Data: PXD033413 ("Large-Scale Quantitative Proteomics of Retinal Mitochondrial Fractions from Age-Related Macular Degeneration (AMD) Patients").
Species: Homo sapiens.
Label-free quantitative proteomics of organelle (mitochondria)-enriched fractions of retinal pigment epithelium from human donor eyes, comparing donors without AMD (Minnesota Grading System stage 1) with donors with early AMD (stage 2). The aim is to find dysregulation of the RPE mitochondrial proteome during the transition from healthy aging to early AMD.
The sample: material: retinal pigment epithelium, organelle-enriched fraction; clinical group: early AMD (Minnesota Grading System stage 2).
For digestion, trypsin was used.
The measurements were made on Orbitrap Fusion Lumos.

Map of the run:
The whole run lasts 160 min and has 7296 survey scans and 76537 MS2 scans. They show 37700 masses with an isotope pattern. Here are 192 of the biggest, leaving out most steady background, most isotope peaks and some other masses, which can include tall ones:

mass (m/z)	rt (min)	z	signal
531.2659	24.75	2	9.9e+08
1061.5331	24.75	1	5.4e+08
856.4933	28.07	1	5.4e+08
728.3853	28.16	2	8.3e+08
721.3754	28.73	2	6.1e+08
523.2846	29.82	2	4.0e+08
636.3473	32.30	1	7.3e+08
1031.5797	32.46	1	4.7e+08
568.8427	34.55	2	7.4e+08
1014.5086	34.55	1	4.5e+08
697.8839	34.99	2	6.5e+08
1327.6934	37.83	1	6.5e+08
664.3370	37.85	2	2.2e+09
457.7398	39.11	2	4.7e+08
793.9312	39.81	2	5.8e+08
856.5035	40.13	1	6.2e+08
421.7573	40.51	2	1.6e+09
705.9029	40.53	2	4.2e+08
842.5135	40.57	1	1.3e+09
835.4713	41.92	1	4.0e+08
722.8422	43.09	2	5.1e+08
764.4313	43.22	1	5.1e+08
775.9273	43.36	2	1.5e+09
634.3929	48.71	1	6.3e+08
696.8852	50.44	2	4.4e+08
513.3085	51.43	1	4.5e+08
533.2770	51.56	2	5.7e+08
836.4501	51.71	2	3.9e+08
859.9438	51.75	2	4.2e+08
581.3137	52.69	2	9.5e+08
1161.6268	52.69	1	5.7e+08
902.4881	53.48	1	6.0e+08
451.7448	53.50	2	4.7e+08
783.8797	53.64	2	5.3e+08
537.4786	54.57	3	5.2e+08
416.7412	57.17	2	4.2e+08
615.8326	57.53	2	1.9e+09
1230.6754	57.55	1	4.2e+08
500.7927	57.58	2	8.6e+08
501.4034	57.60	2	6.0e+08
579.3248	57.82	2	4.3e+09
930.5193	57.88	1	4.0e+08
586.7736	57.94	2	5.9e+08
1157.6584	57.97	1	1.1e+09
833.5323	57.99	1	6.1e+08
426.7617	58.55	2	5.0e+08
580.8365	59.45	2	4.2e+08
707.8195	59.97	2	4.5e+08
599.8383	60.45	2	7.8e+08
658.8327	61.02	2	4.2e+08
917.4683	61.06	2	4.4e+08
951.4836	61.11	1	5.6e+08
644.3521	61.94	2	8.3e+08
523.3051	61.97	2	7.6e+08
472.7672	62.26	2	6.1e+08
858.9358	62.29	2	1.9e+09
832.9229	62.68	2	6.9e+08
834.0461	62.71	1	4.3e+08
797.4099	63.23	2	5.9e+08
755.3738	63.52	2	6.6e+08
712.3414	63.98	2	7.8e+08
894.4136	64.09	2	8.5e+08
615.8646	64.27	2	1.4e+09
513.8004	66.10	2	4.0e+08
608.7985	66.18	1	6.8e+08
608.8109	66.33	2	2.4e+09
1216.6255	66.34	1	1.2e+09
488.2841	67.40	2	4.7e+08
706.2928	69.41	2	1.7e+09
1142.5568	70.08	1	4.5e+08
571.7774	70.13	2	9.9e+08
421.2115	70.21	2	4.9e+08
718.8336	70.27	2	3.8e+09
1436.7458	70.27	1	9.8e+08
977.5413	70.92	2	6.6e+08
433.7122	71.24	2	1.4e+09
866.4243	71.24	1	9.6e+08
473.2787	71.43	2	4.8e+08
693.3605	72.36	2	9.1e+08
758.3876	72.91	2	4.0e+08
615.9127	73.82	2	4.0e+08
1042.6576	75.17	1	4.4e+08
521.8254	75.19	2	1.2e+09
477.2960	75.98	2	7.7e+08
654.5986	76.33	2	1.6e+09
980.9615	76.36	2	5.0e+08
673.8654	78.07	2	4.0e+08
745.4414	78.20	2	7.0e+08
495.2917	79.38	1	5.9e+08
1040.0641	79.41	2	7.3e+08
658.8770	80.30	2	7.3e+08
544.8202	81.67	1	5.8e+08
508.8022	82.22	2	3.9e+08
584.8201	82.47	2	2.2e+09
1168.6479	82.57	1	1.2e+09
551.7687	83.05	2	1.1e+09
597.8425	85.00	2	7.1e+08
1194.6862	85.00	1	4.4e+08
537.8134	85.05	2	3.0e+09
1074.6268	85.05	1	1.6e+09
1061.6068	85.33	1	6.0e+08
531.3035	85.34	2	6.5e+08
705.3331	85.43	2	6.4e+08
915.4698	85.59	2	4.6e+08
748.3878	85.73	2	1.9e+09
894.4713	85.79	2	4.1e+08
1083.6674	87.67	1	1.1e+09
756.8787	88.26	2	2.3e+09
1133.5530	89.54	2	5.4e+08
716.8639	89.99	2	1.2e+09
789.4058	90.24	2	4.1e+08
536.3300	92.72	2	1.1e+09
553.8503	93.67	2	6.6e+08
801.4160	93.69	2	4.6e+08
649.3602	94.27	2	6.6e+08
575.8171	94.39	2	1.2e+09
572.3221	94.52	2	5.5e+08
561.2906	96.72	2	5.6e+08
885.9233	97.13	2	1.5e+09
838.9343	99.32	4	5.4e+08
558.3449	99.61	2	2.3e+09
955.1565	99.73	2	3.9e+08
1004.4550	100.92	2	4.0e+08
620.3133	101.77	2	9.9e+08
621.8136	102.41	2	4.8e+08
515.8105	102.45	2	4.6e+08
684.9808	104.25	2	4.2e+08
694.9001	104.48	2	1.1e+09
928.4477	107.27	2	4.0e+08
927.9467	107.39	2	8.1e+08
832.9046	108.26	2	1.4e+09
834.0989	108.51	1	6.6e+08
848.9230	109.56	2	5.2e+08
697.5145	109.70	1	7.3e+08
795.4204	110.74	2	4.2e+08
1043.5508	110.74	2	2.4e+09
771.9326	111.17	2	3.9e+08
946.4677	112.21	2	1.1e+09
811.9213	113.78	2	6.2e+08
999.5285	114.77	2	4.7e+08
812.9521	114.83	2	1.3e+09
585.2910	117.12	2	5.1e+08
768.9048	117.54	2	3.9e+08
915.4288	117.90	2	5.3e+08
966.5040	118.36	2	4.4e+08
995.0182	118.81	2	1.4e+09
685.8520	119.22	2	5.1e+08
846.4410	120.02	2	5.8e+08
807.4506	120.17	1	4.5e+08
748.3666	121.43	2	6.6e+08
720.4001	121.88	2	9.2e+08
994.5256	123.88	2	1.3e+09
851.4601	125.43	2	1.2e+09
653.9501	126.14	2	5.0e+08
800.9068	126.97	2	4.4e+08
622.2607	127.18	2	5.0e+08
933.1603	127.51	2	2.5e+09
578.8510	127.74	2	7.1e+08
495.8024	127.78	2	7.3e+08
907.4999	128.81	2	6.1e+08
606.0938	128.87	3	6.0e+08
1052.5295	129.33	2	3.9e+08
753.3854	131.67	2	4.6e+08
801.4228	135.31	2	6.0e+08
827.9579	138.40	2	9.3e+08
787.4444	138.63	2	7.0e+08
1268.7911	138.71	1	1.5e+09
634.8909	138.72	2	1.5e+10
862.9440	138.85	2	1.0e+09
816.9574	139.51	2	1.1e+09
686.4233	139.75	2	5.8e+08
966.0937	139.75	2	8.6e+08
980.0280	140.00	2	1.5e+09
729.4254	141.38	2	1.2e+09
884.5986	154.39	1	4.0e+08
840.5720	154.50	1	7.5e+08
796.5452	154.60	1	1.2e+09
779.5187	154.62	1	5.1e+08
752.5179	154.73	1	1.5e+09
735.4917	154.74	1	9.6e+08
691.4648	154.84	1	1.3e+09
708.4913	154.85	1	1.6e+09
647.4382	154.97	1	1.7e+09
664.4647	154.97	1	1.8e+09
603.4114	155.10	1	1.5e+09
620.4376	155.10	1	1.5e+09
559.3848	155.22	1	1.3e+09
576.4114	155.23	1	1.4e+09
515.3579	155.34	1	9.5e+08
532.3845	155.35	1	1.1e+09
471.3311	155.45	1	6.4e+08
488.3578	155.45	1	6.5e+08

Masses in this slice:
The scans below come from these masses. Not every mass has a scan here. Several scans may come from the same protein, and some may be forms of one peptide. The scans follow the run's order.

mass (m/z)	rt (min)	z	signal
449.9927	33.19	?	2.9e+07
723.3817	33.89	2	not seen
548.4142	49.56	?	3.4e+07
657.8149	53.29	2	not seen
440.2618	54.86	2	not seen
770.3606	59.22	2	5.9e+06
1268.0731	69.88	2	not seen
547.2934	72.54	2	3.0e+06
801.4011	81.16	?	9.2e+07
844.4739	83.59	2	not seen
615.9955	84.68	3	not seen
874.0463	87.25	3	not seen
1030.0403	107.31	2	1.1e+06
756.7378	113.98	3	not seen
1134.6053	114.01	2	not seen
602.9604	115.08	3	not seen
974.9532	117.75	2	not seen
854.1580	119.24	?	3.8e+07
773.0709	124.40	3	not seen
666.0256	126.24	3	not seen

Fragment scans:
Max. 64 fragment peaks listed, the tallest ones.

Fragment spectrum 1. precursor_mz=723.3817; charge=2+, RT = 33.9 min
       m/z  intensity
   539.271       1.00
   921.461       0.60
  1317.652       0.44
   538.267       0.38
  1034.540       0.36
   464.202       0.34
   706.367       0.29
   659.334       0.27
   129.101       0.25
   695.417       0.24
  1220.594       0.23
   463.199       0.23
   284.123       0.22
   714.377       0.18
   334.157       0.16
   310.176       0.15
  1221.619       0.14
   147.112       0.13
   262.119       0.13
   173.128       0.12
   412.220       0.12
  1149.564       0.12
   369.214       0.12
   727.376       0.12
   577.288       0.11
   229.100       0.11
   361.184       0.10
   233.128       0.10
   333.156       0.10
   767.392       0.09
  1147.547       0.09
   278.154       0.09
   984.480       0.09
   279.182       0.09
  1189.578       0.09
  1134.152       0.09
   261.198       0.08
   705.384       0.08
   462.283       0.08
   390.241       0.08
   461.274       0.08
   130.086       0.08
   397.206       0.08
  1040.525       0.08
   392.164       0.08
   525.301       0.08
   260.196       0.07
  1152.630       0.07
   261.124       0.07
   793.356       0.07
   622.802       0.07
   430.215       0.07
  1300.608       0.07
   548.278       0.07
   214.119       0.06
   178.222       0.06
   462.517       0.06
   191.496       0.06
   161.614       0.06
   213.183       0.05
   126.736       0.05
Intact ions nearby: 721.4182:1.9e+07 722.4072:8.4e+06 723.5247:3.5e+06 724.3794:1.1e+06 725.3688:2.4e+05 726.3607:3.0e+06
Assignment: KPADIPNRFEMK
Certainty: 99%
What each peak is: y1-H2O (129.101), y1-NH3 (130.086), y1 (147.112), y2-NH3 (261.124), y2 (278.154), b3-H2O (279.182), PAD internal (284.123), PADI internal (397.206), b4 (412.220), b5 (525.301), y11 2+ (659.334), precursor-H2O 2+ (714.377), y7 (921.461), y8 (1034.540), y9 (1149.564), y10 (1220.594), y11 (1317.652)

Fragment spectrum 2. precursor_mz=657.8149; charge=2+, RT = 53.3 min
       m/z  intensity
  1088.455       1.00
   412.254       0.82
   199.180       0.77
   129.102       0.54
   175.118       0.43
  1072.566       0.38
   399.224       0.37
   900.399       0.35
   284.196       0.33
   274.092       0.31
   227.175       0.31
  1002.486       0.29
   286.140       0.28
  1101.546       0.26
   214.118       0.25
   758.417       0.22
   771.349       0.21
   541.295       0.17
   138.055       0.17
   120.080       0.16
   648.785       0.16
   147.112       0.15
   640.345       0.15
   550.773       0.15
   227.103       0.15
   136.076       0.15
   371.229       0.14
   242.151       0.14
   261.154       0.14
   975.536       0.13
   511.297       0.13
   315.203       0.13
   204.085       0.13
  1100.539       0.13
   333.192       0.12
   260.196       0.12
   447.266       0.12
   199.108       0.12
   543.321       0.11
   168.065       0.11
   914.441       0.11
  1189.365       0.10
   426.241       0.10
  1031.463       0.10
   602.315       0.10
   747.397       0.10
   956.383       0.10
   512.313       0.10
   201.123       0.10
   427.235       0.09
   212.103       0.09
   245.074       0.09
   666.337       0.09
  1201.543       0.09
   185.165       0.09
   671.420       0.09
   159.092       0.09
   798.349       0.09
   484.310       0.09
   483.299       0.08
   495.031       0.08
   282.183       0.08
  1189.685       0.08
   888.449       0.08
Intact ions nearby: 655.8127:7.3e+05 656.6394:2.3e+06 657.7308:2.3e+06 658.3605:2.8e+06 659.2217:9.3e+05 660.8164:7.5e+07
Assignment: LLGMEDDEPPAK
Certainty: 99%
What each peak is: y1-H2O (129.102), y1 (147.112), a2 (199.180), y2-NH3 (201.123), b2 (227.175), b3 (284.196), y3 (315.203), y4 (412.254), y5 (541.295), y7 (771.349), y8 (900.399), y10 (1088.455), y11 (1201.543)

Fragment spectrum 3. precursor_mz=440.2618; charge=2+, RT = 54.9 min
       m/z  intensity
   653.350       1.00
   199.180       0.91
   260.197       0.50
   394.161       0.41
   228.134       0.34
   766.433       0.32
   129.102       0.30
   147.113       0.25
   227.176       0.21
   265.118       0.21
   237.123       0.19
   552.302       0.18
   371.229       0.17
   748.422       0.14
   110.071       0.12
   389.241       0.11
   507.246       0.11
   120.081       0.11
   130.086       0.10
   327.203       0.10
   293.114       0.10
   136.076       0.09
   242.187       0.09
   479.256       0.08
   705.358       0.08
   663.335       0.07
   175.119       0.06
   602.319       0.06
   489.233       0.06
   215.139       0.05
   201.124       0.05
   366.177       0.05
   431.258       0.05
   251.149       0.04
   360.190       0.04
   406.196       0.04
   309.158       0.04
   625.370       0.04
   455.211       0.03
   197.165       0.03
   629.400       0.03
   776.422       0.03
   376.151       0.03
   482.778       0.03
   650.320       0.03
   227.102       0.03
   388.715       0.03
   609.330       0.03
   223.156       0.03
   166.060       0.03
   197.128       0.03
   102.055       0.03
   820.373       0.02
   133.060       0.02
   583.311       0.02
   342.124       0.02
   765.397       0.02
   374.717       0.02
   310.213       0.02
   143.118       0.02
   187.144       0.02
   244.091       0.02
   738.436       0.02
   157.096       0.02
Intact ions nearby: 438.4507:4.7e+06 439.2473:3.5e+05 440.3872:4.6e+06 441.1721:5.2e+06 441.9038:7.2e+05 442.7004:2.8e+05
Assignment: LLTYELK
Certainty: 99%
What each peak is: imm E (102.055), y1-H2O (129.102), y1-NH3 (130.086), imm Y (136.076), y1 (147.113), LT-CO internal (187.144), LT-H2O internal (197.128), a2 (199.180), LT internal (215.139), b2 (227.176), TY-CO internal (237.123), y2-H2O (242.187), y2 (260.197), TY internal (265.118), YE internal (293.114), b3-H2O (310.213), y3-H2O (371.229), y6-H2O 2+ (374.717), TYE-H2O internal (376.151), y3 (389.241), TYE internal (394.161), YEL internal (406.196), precursor-H2O 2+ (431.258), LTYE internal (507.246), y4 (552.302), b5-H2O (602.319), y5 (653.350), y6-H2O (748.422), y6 (766.433)

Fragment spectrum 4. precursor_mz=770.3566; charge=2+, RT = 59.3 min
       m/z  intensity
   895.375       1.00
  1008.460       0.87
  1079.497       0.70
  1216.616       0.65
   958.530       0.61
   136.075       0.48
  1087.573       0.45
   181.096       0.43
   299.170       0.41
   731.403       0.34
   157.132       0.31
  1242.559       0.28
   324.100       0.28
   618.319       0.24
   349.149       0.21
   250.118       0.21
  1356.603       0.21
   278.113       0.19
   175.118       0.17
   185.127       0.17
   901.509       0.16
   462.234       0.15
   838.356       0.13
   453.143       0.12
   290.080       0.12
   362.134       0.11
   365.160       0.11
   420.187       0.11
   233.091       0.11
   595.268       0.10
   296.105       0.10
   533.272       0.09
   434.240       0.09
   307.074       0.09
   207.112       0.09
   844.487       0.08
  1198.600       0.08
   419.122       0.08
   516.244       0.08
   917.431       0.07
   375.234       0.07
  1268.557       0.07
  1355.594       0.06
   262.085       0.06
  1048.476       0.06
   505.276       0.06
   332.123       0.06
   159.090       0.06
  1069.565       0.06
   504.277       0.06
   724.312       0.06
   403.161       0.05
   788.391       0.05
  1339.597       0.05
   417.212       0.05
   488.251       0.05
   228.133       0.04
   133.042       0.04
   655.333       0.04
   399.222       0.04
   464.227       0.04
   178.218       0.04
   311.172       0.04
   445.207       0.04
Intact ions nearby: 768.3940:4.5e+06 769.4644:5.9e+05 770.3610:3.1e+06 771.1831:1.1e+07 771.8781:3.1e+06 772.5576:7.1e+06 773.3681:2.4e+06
Assignment: YC[Carbamidomethyl]EEGGIINESLR
Certainty: 99%
What each peak is: imm C(cam) (133.042), imm Y (136.075), y1 (175.118), GGI internal (228.133), a2 (296.105), b2 (324.100), y3 (375.234), C[Carbamidomethyl]EE internal (419.122), b3 (453.143), y4 (504.277), y5 (618.319), y6 (731.403), y7 (844.487), y8 (901.509), y9 (958.530), y10-H2O (1069.565), y10 (1087.573), y11-H2O (1198.600), y11 (1216.616)

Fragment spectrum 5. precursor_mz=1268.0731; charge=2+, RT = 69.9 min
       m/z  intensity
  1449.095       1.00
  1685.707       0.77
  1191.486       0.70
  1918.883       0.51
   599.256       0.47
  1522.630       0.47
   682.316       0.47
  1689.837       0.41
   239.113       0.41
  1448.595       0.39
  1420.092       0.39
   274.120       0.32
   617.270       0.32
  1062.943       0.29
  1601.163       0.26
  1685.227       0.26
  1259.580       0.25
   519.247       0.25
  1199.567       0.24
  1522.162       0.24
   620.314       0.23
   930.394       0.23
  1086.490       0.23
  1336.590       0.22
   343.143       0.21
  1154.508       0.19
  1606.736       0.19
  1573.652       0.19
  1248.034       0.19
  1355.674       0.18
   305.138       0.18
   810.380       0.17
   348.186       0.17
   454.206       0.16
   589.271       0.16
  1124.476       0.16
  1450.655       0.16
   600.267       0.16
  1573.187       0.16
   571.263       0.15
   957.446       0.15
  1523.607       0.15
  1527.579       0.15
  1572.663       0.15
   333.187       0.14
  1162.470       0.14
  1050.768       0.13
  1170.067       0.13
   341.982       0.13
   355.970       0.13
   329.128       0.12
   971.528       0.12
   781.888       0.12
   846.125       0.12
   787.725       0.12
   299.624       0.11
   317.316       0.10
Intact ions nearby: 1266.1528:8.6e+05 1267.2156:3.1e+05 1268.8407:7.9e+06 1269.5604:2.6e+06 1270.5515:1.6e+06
Assignment: HTQSYPTDSYGVLEFQGGGYSNK
Certainty: 99%
What each peak is: b2 (239.113), y3 (348.186), b4 (454.206), a5 (589.271), b5-H2O (599.256), b5 (617.270), y7 (682.316), y8 (810.380), b8 (930.394), y9 (957.446), y10 (1086.490), b10-H2O (1162.470), y11 (1199.567), precursor-NH3 2+ (1259.580), b12 (1336.590), y13 (1355.674), y18 (1918.883)

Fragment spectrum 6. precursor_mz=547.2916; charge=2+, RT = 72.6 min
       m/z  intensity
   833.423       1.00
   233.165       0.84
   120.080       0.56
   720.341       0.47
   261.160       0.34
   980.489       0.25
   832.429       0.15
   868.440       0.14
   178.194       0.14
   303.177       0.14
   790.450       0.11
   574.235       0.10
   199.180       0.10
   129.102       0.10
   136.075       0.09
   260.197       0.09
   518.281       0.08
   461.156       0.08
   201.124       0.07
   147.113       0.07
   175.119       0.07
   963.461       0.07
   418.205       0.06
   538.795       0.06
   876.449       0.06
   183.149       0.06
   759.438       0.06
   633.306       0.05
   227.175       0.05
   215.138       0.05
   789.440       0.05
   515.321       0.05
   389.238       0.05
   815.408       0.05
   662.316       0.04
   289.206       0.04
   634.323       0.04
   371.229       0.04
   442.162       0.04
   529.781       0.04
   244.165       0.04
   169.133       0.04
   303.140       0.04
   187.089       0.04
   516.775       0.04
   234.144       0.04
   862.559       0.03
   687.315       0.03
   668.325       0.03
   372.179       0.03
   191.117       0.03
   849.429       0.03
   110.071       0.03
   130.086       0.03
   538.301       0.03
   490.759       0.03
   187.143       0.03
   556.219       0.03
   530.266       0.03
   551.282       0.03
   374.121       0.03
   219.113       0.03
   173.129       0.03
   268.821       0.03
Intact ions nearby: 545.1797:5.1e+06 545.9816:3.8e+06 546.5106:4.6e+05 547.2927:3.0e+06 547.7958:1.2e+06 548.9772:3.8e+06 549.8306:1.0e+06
Assignment: LFLSDEELK
Certainty: 99%
What each peak is: imm F (120.080), y1-H2O (129.102), y1-NH3 (130.086), y1 (147.113), LS-CO internal (173.129), LS internal (201.124), a2 (233.165), y2 (260.197), b2 (261.160), y3-H2O (371.229), EEL internal (372.179), DEE internal (374.121), y3 (389.238), y4 (518.281), y5 (633.306), y6 (720.341), y7-H2O (815.408), y7 (833.423), y8-NH3 (963.461), y8 (980.489)

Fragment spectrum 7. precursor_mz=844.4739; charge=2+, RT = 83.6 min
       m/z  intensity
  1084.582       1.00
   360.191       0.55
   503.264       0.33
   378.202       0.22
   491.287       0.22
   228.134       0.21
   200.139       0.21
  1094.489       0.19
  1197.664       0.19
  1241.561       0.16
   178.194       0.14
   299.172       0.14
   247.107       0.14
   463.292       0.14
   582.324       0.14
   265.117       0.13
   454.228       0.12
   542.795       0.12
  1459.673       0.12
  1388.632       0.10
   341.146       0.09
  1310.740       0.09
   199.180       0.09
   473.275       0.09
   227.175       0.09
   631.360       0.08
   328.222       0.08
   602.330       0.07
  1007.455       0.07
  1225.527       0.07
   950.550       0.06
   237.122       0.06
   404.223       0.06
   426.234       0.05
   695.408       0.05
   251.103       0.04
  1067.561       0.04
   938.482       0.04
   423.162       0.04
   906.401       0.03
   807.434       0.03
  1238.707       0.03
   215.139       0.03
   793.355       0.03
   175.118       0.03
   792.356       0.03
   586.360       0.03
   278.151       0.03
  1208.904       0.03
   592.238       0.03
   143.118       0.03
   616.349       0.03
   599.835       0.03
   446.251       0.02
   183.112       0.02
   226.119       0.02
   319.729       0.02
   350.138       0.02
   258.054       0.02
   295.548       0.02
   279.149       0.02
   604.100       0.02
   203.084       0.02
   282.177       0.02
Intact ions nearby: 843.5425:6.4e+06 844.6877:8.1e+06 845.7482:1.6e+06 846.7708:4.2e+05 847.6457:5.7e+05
Assignment: YTIIIPENLKPQMK
Certainty: 99%
What each peak is: II-CO internal (199.180), TI internal (215.139), PQ internal (226.119), II internal (227.175), a2 (237.122), b2-H2O (247.107), b2 (265.117), y2 (278.151), TII internal (328.222), PEN internal (341.146), b3-H2O (360.191), b3 (378.202), IPEN internal (454.228), a4 (463.292), b4-H2O (473.275), b4 (491.287), y4 (503.264), y9 2+ (542.795), PENLK internal (582.324), b5-H2O (586.360), y5 (631.360), y9-NH3 (1067.561), y9 (1084.582), y10 (1197.664), y11 (1310.740)
Another precursor seems to contribute: NIAFFSTNC[Carbamidomethyl]VEGTAR (2+, m/z 843.90): y1 (175.118), b2 (228.134), b3 (299.172), y4 (404.223), y9 (1007.455), y10 (1094.489), y11 (1241.561), y12 (1388.632)

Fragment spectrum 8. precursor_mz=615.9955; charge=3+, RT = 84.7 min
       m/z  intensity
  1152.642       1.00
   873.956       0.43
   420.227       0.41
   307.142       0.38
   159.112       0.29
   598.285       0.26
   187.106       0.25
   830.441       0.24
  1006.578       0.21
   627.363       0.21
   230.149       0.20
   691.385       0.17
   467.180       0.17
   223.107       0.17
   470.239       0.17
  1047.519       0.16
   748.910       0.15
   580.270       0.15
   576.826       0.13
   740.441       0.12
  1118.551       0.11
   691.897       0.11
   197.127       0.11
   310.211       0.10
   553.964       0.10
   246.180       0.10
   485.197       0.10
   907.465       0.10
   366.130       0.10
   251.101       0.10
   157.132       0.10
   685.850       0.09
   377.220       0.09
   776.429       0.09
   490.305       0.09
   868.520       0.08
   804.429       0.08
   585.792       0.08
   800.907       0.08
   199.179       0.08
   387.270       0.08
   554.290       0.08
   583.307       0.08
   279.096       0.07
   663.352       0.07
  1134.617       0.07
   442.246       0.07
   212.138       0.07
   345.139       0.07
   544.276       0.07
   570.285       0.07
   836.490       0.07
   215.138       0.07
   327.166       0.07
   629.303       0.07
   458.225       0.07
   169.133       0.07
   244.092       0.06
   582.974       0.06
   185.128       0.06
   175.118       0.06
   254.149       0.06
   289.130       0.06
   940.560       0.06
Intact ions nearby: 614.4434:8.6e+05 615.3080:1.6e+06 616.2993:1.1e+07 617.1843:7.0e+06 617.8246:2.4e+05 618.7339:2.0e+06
Assignment: VSYDTKPDSLLHLMVK
Certainty: 99%
What each peak is: a2 (159.112), b2 (187.106), TK-H2O internal (212.138), SY-CO internal (223.107), TK internal (230.149), y2 (246.180), SY internal (251.101), YD internal (279.096), SYD internal (366.130), y3 (377.220), y4 (490.305), y14 3+ (553.964), y10 2+ (576.826), y15 3+ (582.974), y15 3+ M+1 (583.307), y5 (627.363), y6 (740.441), y13 2+ (748.910), b14 2+ (800.907), y14 2+ (830.441), y15 2+ (873.956), y8 (940.560), y10-H2O (1134.617), y10 (1152.642)
Another precursor seems to contribute: LADQIFAYYK (2+, m/z 616.32): b2 (185.128), y4 (544.276), y6 (804.429), y8 (1047.519), y9 (1118.551)

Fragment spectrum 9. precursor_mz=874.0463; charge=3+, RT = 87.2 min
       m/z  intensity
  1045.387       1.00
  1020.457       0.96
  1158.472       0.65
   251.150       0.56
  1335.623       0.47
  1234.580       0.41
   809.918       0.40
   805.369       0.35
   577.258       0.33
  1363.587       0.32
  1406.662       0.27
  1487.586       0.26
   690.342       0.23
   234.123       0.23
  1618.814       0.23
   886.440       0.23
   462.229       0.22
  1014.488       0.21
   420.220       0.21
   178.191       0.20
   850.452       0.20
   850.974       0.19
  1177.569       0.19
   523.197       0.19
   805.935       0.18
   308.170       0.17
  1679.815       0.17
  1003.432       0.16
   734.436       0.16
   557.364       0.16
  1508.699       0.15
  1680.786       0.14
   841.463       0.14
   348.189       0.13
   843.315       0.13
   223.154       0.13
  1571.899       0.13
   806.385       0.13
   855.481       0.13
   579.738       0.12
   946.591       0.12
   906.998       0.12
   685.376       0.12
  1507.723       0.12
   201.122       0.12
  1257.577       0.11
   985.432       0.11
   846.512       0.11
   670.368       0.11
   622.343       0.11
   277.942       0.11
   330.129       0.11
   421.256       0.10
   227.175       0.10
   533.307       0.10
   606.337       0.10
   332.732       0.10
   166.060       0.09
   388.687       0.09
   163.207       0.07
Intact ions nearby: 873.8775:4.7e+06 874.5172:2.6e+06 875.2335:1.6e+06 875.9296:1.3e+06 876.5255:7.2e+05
Assignment: AMAHESSESDLVDDISQDLDNNSK
Certainty: 90%
What each peak is: VDD internal (330.129), y3 (348.189), y4 (462.229), b10 2+ (523.197), y5 (577.258), b11 2+ (579.738), y6 (690.342), y7 (805.369), y9-NH3 (1003.432), y9 (1020.457), b10 (1045.387), b11 (1158.472), y12 (1363.587), b14 (1487.586)

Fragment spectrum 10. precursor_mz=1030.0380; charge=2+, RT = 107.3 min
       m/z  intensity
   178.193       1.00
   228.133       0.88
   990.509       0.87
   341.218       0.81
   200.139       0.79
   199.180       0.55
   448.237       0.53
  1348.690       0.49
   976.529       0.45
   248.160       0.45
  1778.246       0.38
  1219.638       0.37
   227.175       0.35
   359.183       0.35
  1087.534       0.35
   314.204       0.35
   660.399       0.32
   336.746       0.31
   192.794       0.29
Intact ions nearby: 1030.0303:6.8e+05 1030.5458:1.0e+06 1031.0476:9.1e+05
Assignment: NLIEQLEQDKGMVIAETK
Certainty: 90%
What each peak is: LI-CO internal (199.180), a2 (200.139), LI internal (227.175), b2 (228.133), y2 (248.160), b3 (341.218), y4 (448.237), y6 (660.399), y11 (1219.638), y12 (1348.690)

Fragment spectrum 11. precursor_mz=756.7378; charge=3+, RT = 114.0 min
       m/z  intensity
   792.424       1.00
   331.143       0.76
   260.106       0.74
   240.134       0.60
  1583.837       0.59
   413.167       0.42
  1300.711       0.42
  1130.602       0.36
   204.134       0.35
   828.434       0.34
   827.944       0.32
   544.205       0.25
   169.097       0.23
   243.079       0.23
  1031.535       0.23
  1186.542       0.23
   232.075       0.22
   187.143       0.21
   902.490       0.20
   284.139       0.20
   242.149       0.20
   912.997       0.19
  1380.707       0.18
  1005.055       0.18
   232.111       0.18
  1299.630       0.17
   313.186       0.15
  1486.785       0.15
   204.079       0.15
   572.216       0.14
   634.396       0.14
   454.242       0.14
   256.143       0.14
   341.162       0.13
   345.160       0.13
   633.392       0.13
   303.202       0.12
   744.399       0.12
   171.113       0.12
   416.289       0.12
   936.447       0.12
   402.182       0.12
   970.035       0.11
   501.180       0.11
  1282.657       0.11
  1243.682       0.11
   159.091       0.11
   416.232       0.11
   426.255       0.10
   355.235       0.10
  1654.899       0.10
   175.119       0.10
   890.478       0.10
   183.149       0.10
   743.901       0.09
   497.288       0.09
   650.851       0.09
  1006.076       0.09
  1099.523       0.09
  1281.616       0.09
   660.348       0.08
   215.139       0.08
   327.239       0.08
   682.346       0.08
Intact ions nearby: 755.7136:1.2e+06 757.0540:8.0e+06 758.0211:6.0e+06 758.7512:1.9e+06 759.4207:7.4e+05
Assignment: VC[Carbamidomethyl]AIGIAPWGIVENKEDLVGK
Certainty: 99%
What each peak is: imm W (159.091), AP internal (169.097), IG internal (171.113), C[Carbamidomethyl]A-CO internal (204.079), y2 (204.134), C[Carbamidomethyl]A internal (232.075), a2 (232.111), AIG internal (242.149), PW-CO internal (256.143), b2 (260.106), PW internal (284.139), y3 (303.202), b3 (331.143), PWG internal (341.162), C[Carbamidomethyl]AI internal (345.160), AIGI internal (355.235), C[Carbamidomethyl]AIG internal (402.182), y4 (416.289), PWGI internal (454.242), y12 2+ (650.851), y6 (660.348), y13 2+ (743.901), y13 2+ M+1 (744.399), y14 2+ (792.424), y15 2+ (827.944), y8 (902.490), y17 2+ (912.997), y19 2+ (1005.055), y9 (1031.535), y10 (1130.602), y11 (1243.682), y12 (1300.711), y13 (1486.785), y14 (1583.837)

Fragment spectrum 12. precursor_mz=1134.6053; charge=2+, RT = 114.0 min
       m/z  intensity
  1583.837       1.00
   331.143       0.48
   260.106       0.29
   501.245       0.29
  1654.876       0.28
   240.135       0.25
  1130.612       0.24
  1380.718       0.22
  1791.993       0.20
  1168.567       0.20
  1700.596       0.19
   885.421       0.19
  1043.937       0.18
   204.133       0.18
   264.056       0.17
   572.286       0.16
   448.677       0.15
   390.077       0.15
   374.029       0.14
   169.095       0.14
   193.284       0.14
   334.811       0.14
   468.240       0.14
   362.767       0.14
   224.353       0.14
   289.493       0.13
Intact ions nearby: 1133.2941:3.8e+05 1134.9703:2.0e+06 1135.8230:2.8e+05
The same neutral mass as scan 11, in a different charge state and at about the same time. The peaks in common include scan 11's b2, b3, y2, y10 and y14.
Assignment: VC[Carbamidomethyl]AIGIAPWGIVENKEDLVGK
Certainty: 90%
What each peak is: AP internal (169.095), y2 (204.133), b2 (260.106), b3 (331.143), b5 (501.245), y10 (1130.612), y14 (1583.837), y15 (1654.876)

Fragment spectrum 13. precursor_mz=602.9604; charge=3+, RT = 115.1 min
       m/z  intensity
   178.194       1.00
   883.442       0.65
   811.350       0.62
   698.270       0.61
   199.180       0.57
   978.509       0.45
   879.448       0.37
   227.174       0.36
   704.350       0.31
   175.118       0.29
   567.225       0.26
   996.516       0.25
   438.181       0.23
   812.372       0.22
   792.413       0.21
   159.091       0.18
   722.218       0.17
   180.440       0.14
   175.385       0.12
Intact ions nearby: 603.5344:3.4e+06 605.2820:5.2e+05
Assignment: AQSHQLFAIIMEC[Carbamidomethyl]MK
Certainty: 90%
What each peak is: II-CO internal (199.180), II internal (227.174), y3 (438.181), y4 (567.225), y5 (698.270), y6 (811.350), b8 (883.442), b9-H2O (978.509), b9 (996.516)

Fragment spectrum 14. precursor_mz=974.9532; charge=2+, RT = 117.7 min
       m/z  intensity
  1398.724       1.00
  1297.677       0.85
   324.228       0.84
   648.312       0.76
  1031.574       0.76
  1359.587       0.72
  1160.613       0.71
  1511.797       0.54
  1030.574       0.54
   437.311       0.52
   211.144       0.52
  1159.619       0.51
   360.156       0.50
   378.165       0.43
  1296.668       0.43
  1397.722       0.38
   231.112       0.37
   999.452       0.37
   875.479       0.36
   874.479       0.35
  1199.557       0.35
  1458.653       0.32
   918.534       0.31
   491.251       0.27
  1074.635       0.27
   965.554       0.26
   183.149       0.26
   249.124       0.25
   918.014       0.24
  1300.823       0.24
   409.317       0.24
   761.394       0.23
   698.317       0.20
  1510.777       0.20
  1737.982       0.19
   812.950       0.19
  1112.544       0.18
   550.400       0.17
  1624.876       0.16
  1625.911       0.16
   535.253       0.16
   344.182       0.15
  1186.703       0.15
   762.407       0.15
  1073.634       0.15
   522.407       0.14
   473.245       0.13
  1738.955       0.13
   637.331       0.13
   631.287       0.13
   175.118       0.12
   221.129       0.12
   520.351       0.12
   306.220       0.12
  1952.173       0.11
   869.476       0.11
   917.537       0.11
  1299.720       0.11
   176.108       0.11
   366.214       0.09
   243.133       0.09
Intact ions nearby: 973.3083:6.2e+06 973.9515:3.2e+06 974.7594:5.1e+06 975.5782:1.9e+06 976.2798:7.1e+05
Assignment: FTELVC[Carbamidomethyl]SLSDVYQMEK
Certainty: 99%
What each peak is: a2 (221.129), b2-H2O (231.112), b2 (249.124), TEL internal (344.182), b3-H2O (360.156), b3 (378.165), b4-H2O (473.245), b4 (491.251), y4 (535.253), y5 (698.317), y8 (999.452), y9 (1112.544), y10 (1199.557), y11 (1359.587), y12 (1458.653)
Another precursor seems to contribute: LPLLLTHEGVLLPGSTMR (2+, m/z 974.06): y1 (175.118), b2 (211.144), b3 (324.228), b4 (437.311), y6 (648.312), y7 (761.394), y8 (874.479), y10 (1030.574), b10 (1073.634), y11 (1159.619), y12 (1296.668), y13 (1397.722)

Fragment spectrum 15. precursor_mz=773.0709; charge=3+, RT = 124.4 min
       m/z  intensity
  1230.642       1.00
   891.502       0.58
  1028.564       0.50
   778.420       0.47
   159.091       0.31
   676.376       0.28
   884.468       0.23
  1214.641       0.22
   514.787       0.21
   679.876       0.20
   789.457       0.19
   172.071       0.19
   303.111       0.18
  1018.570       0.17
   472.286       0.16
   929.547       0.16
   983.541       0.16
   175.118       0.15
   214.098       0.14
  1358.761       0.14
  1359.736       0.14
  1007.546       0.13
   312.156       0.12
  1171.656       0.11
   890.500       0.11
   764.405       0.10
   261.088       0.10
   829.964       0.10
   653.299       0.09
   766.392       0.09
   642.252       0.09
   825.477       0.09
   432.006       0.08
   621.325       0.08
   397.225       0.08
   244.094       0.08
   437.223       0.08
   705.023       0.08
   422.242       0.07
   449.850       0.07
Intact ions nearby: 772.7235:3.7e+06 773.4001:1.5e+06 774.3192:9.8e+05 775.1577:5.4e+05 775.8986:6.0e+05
Assignment: NGMENLLSVKPDQTLGFPSLR at M+1
Certainty: 99%
What each peak is: b2 (172.071), y1 (175.118), EN internal (244.094), ME internal (261.088), b3 (303.111), y4 (472.286), b6-NH3 (642.252), y6 (676.376), y12 2+ (679.876), y14-NH3 2+ (764.405), y7 (789.457), y8 (890.500), y8 M+1 (891.502), y18 2+ (1007.546), y9 (1018.570), y11 (1230.642)

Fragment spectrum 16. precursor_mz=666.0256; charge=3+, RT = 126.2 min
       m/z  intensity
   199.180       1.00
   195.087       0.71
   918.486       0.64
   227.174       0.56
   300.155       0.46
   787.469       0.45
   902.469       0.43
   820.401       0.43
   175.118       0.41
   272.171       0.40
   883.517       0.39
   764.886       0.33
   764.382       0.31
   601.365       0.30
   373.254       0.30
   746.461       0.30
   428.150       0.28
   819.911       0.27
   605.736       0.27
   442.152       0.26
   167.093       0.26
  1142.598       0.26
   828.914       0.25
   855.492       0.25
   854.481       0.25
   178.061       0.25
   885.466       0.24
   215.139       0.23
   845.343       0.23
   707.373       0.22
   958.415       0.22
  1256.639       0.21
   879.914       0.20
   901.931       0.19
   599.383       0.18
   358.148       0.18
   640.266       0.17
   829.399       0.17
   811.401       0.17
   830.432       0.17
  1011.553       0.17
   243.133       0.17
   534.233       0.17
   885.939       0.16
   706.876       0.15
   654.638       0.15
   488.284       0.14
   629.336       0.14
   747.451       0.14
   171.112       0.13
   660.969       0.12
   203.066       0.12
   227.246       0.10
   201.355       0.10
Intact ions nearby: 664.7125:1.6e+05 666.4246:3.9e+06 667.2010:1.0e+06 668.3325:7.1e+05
Assignment: LLIEN[Deamidated]GVNMQHFLTIPR
Certainty: 95%
What each peak is: y1 (175.118), a2 (199.180), b2 (227.174), y2 (272.171), y5 (599.383), y12 2+ (706.876), y12 2+ M+1 (707.373), y6 (746.461), y13 2+ (764.382), y13 2+ M+1 (764.886), y14-H2O 2+ (819.911), y14-NH3 2+ (820.401), y14 2+ (828.914), y7 (883.517), y15 2+ (885.466), b16-H2O 2+ (902.469), y9 (1142.598), y10 (1256.639)

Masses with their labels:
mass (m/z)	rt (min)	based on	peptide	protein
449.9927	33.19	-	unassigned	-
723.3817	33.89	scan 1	KPADIPNRFEMK	NEDD4L
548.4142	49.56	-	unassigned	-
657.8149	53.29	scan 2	LLGMEDDEPPAK	TRPM1
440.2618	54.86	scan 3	LLTYELK	TRPM1 (or a close relative)
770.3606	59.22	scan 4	YC[Carbamidomethyl]EEGGIINESLR	TRPM1
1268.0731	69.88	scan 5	HTQSYPTDSYGVLEFQGGGYSNK	TRPM1
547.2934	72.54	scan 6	LFLSDEELK	TRPM1
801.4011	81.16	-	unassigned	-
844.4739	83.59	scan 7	YTIIIPENLKPQMK	ACO1
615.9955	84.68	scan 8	VSYDTKPDSLLHLMVK	TRPM1
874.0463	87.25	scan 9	AMAHESSESDLVDDISQDLDNNSK	TRPM1
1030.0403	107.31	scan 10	NLIEQLEQDKGMVIAETK	GOLGA4
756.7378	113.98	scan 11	VC[Carbamidomethyl]AIGIAPWGIVENKEDLVGK	TRPM1
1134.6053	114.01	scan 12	VC[Carbamidomethyl]AIGIAPWGIVENKEDLVGK	TRPM1
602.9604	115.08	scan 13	AQSHQLFAIIMEC[Carbamidomethyl]MK	TRPM1
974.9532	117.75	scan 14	FTELVC[Carbamidomethyl]SLSDVYQMEK	PTK2B
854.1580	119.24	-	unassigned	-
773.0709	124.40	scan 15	NGMENLLSVKPDQTLGFPSLR at M+1	TRPM1
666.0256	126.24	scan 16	LLIEN[Deamidated]GVNMQHFLTIPR	TRPM1

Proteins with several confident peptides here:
- Scans 2, 3, 4, 5, 6, 8, 9, 11, 12, 13, 15 and 16: 11 peptides of Transient receptor potential cation channel subfamily M member 1 (TRPM1, Q7Z4N2). These scans cover residues 47-69, 75-90, 163-183, 295-307, 323-337, 479-495, 572-583, 651-674, 698-704, 1145-1153 and 1529-1549 of its 1603 residues. 1 of the peptides could also come from a close relative.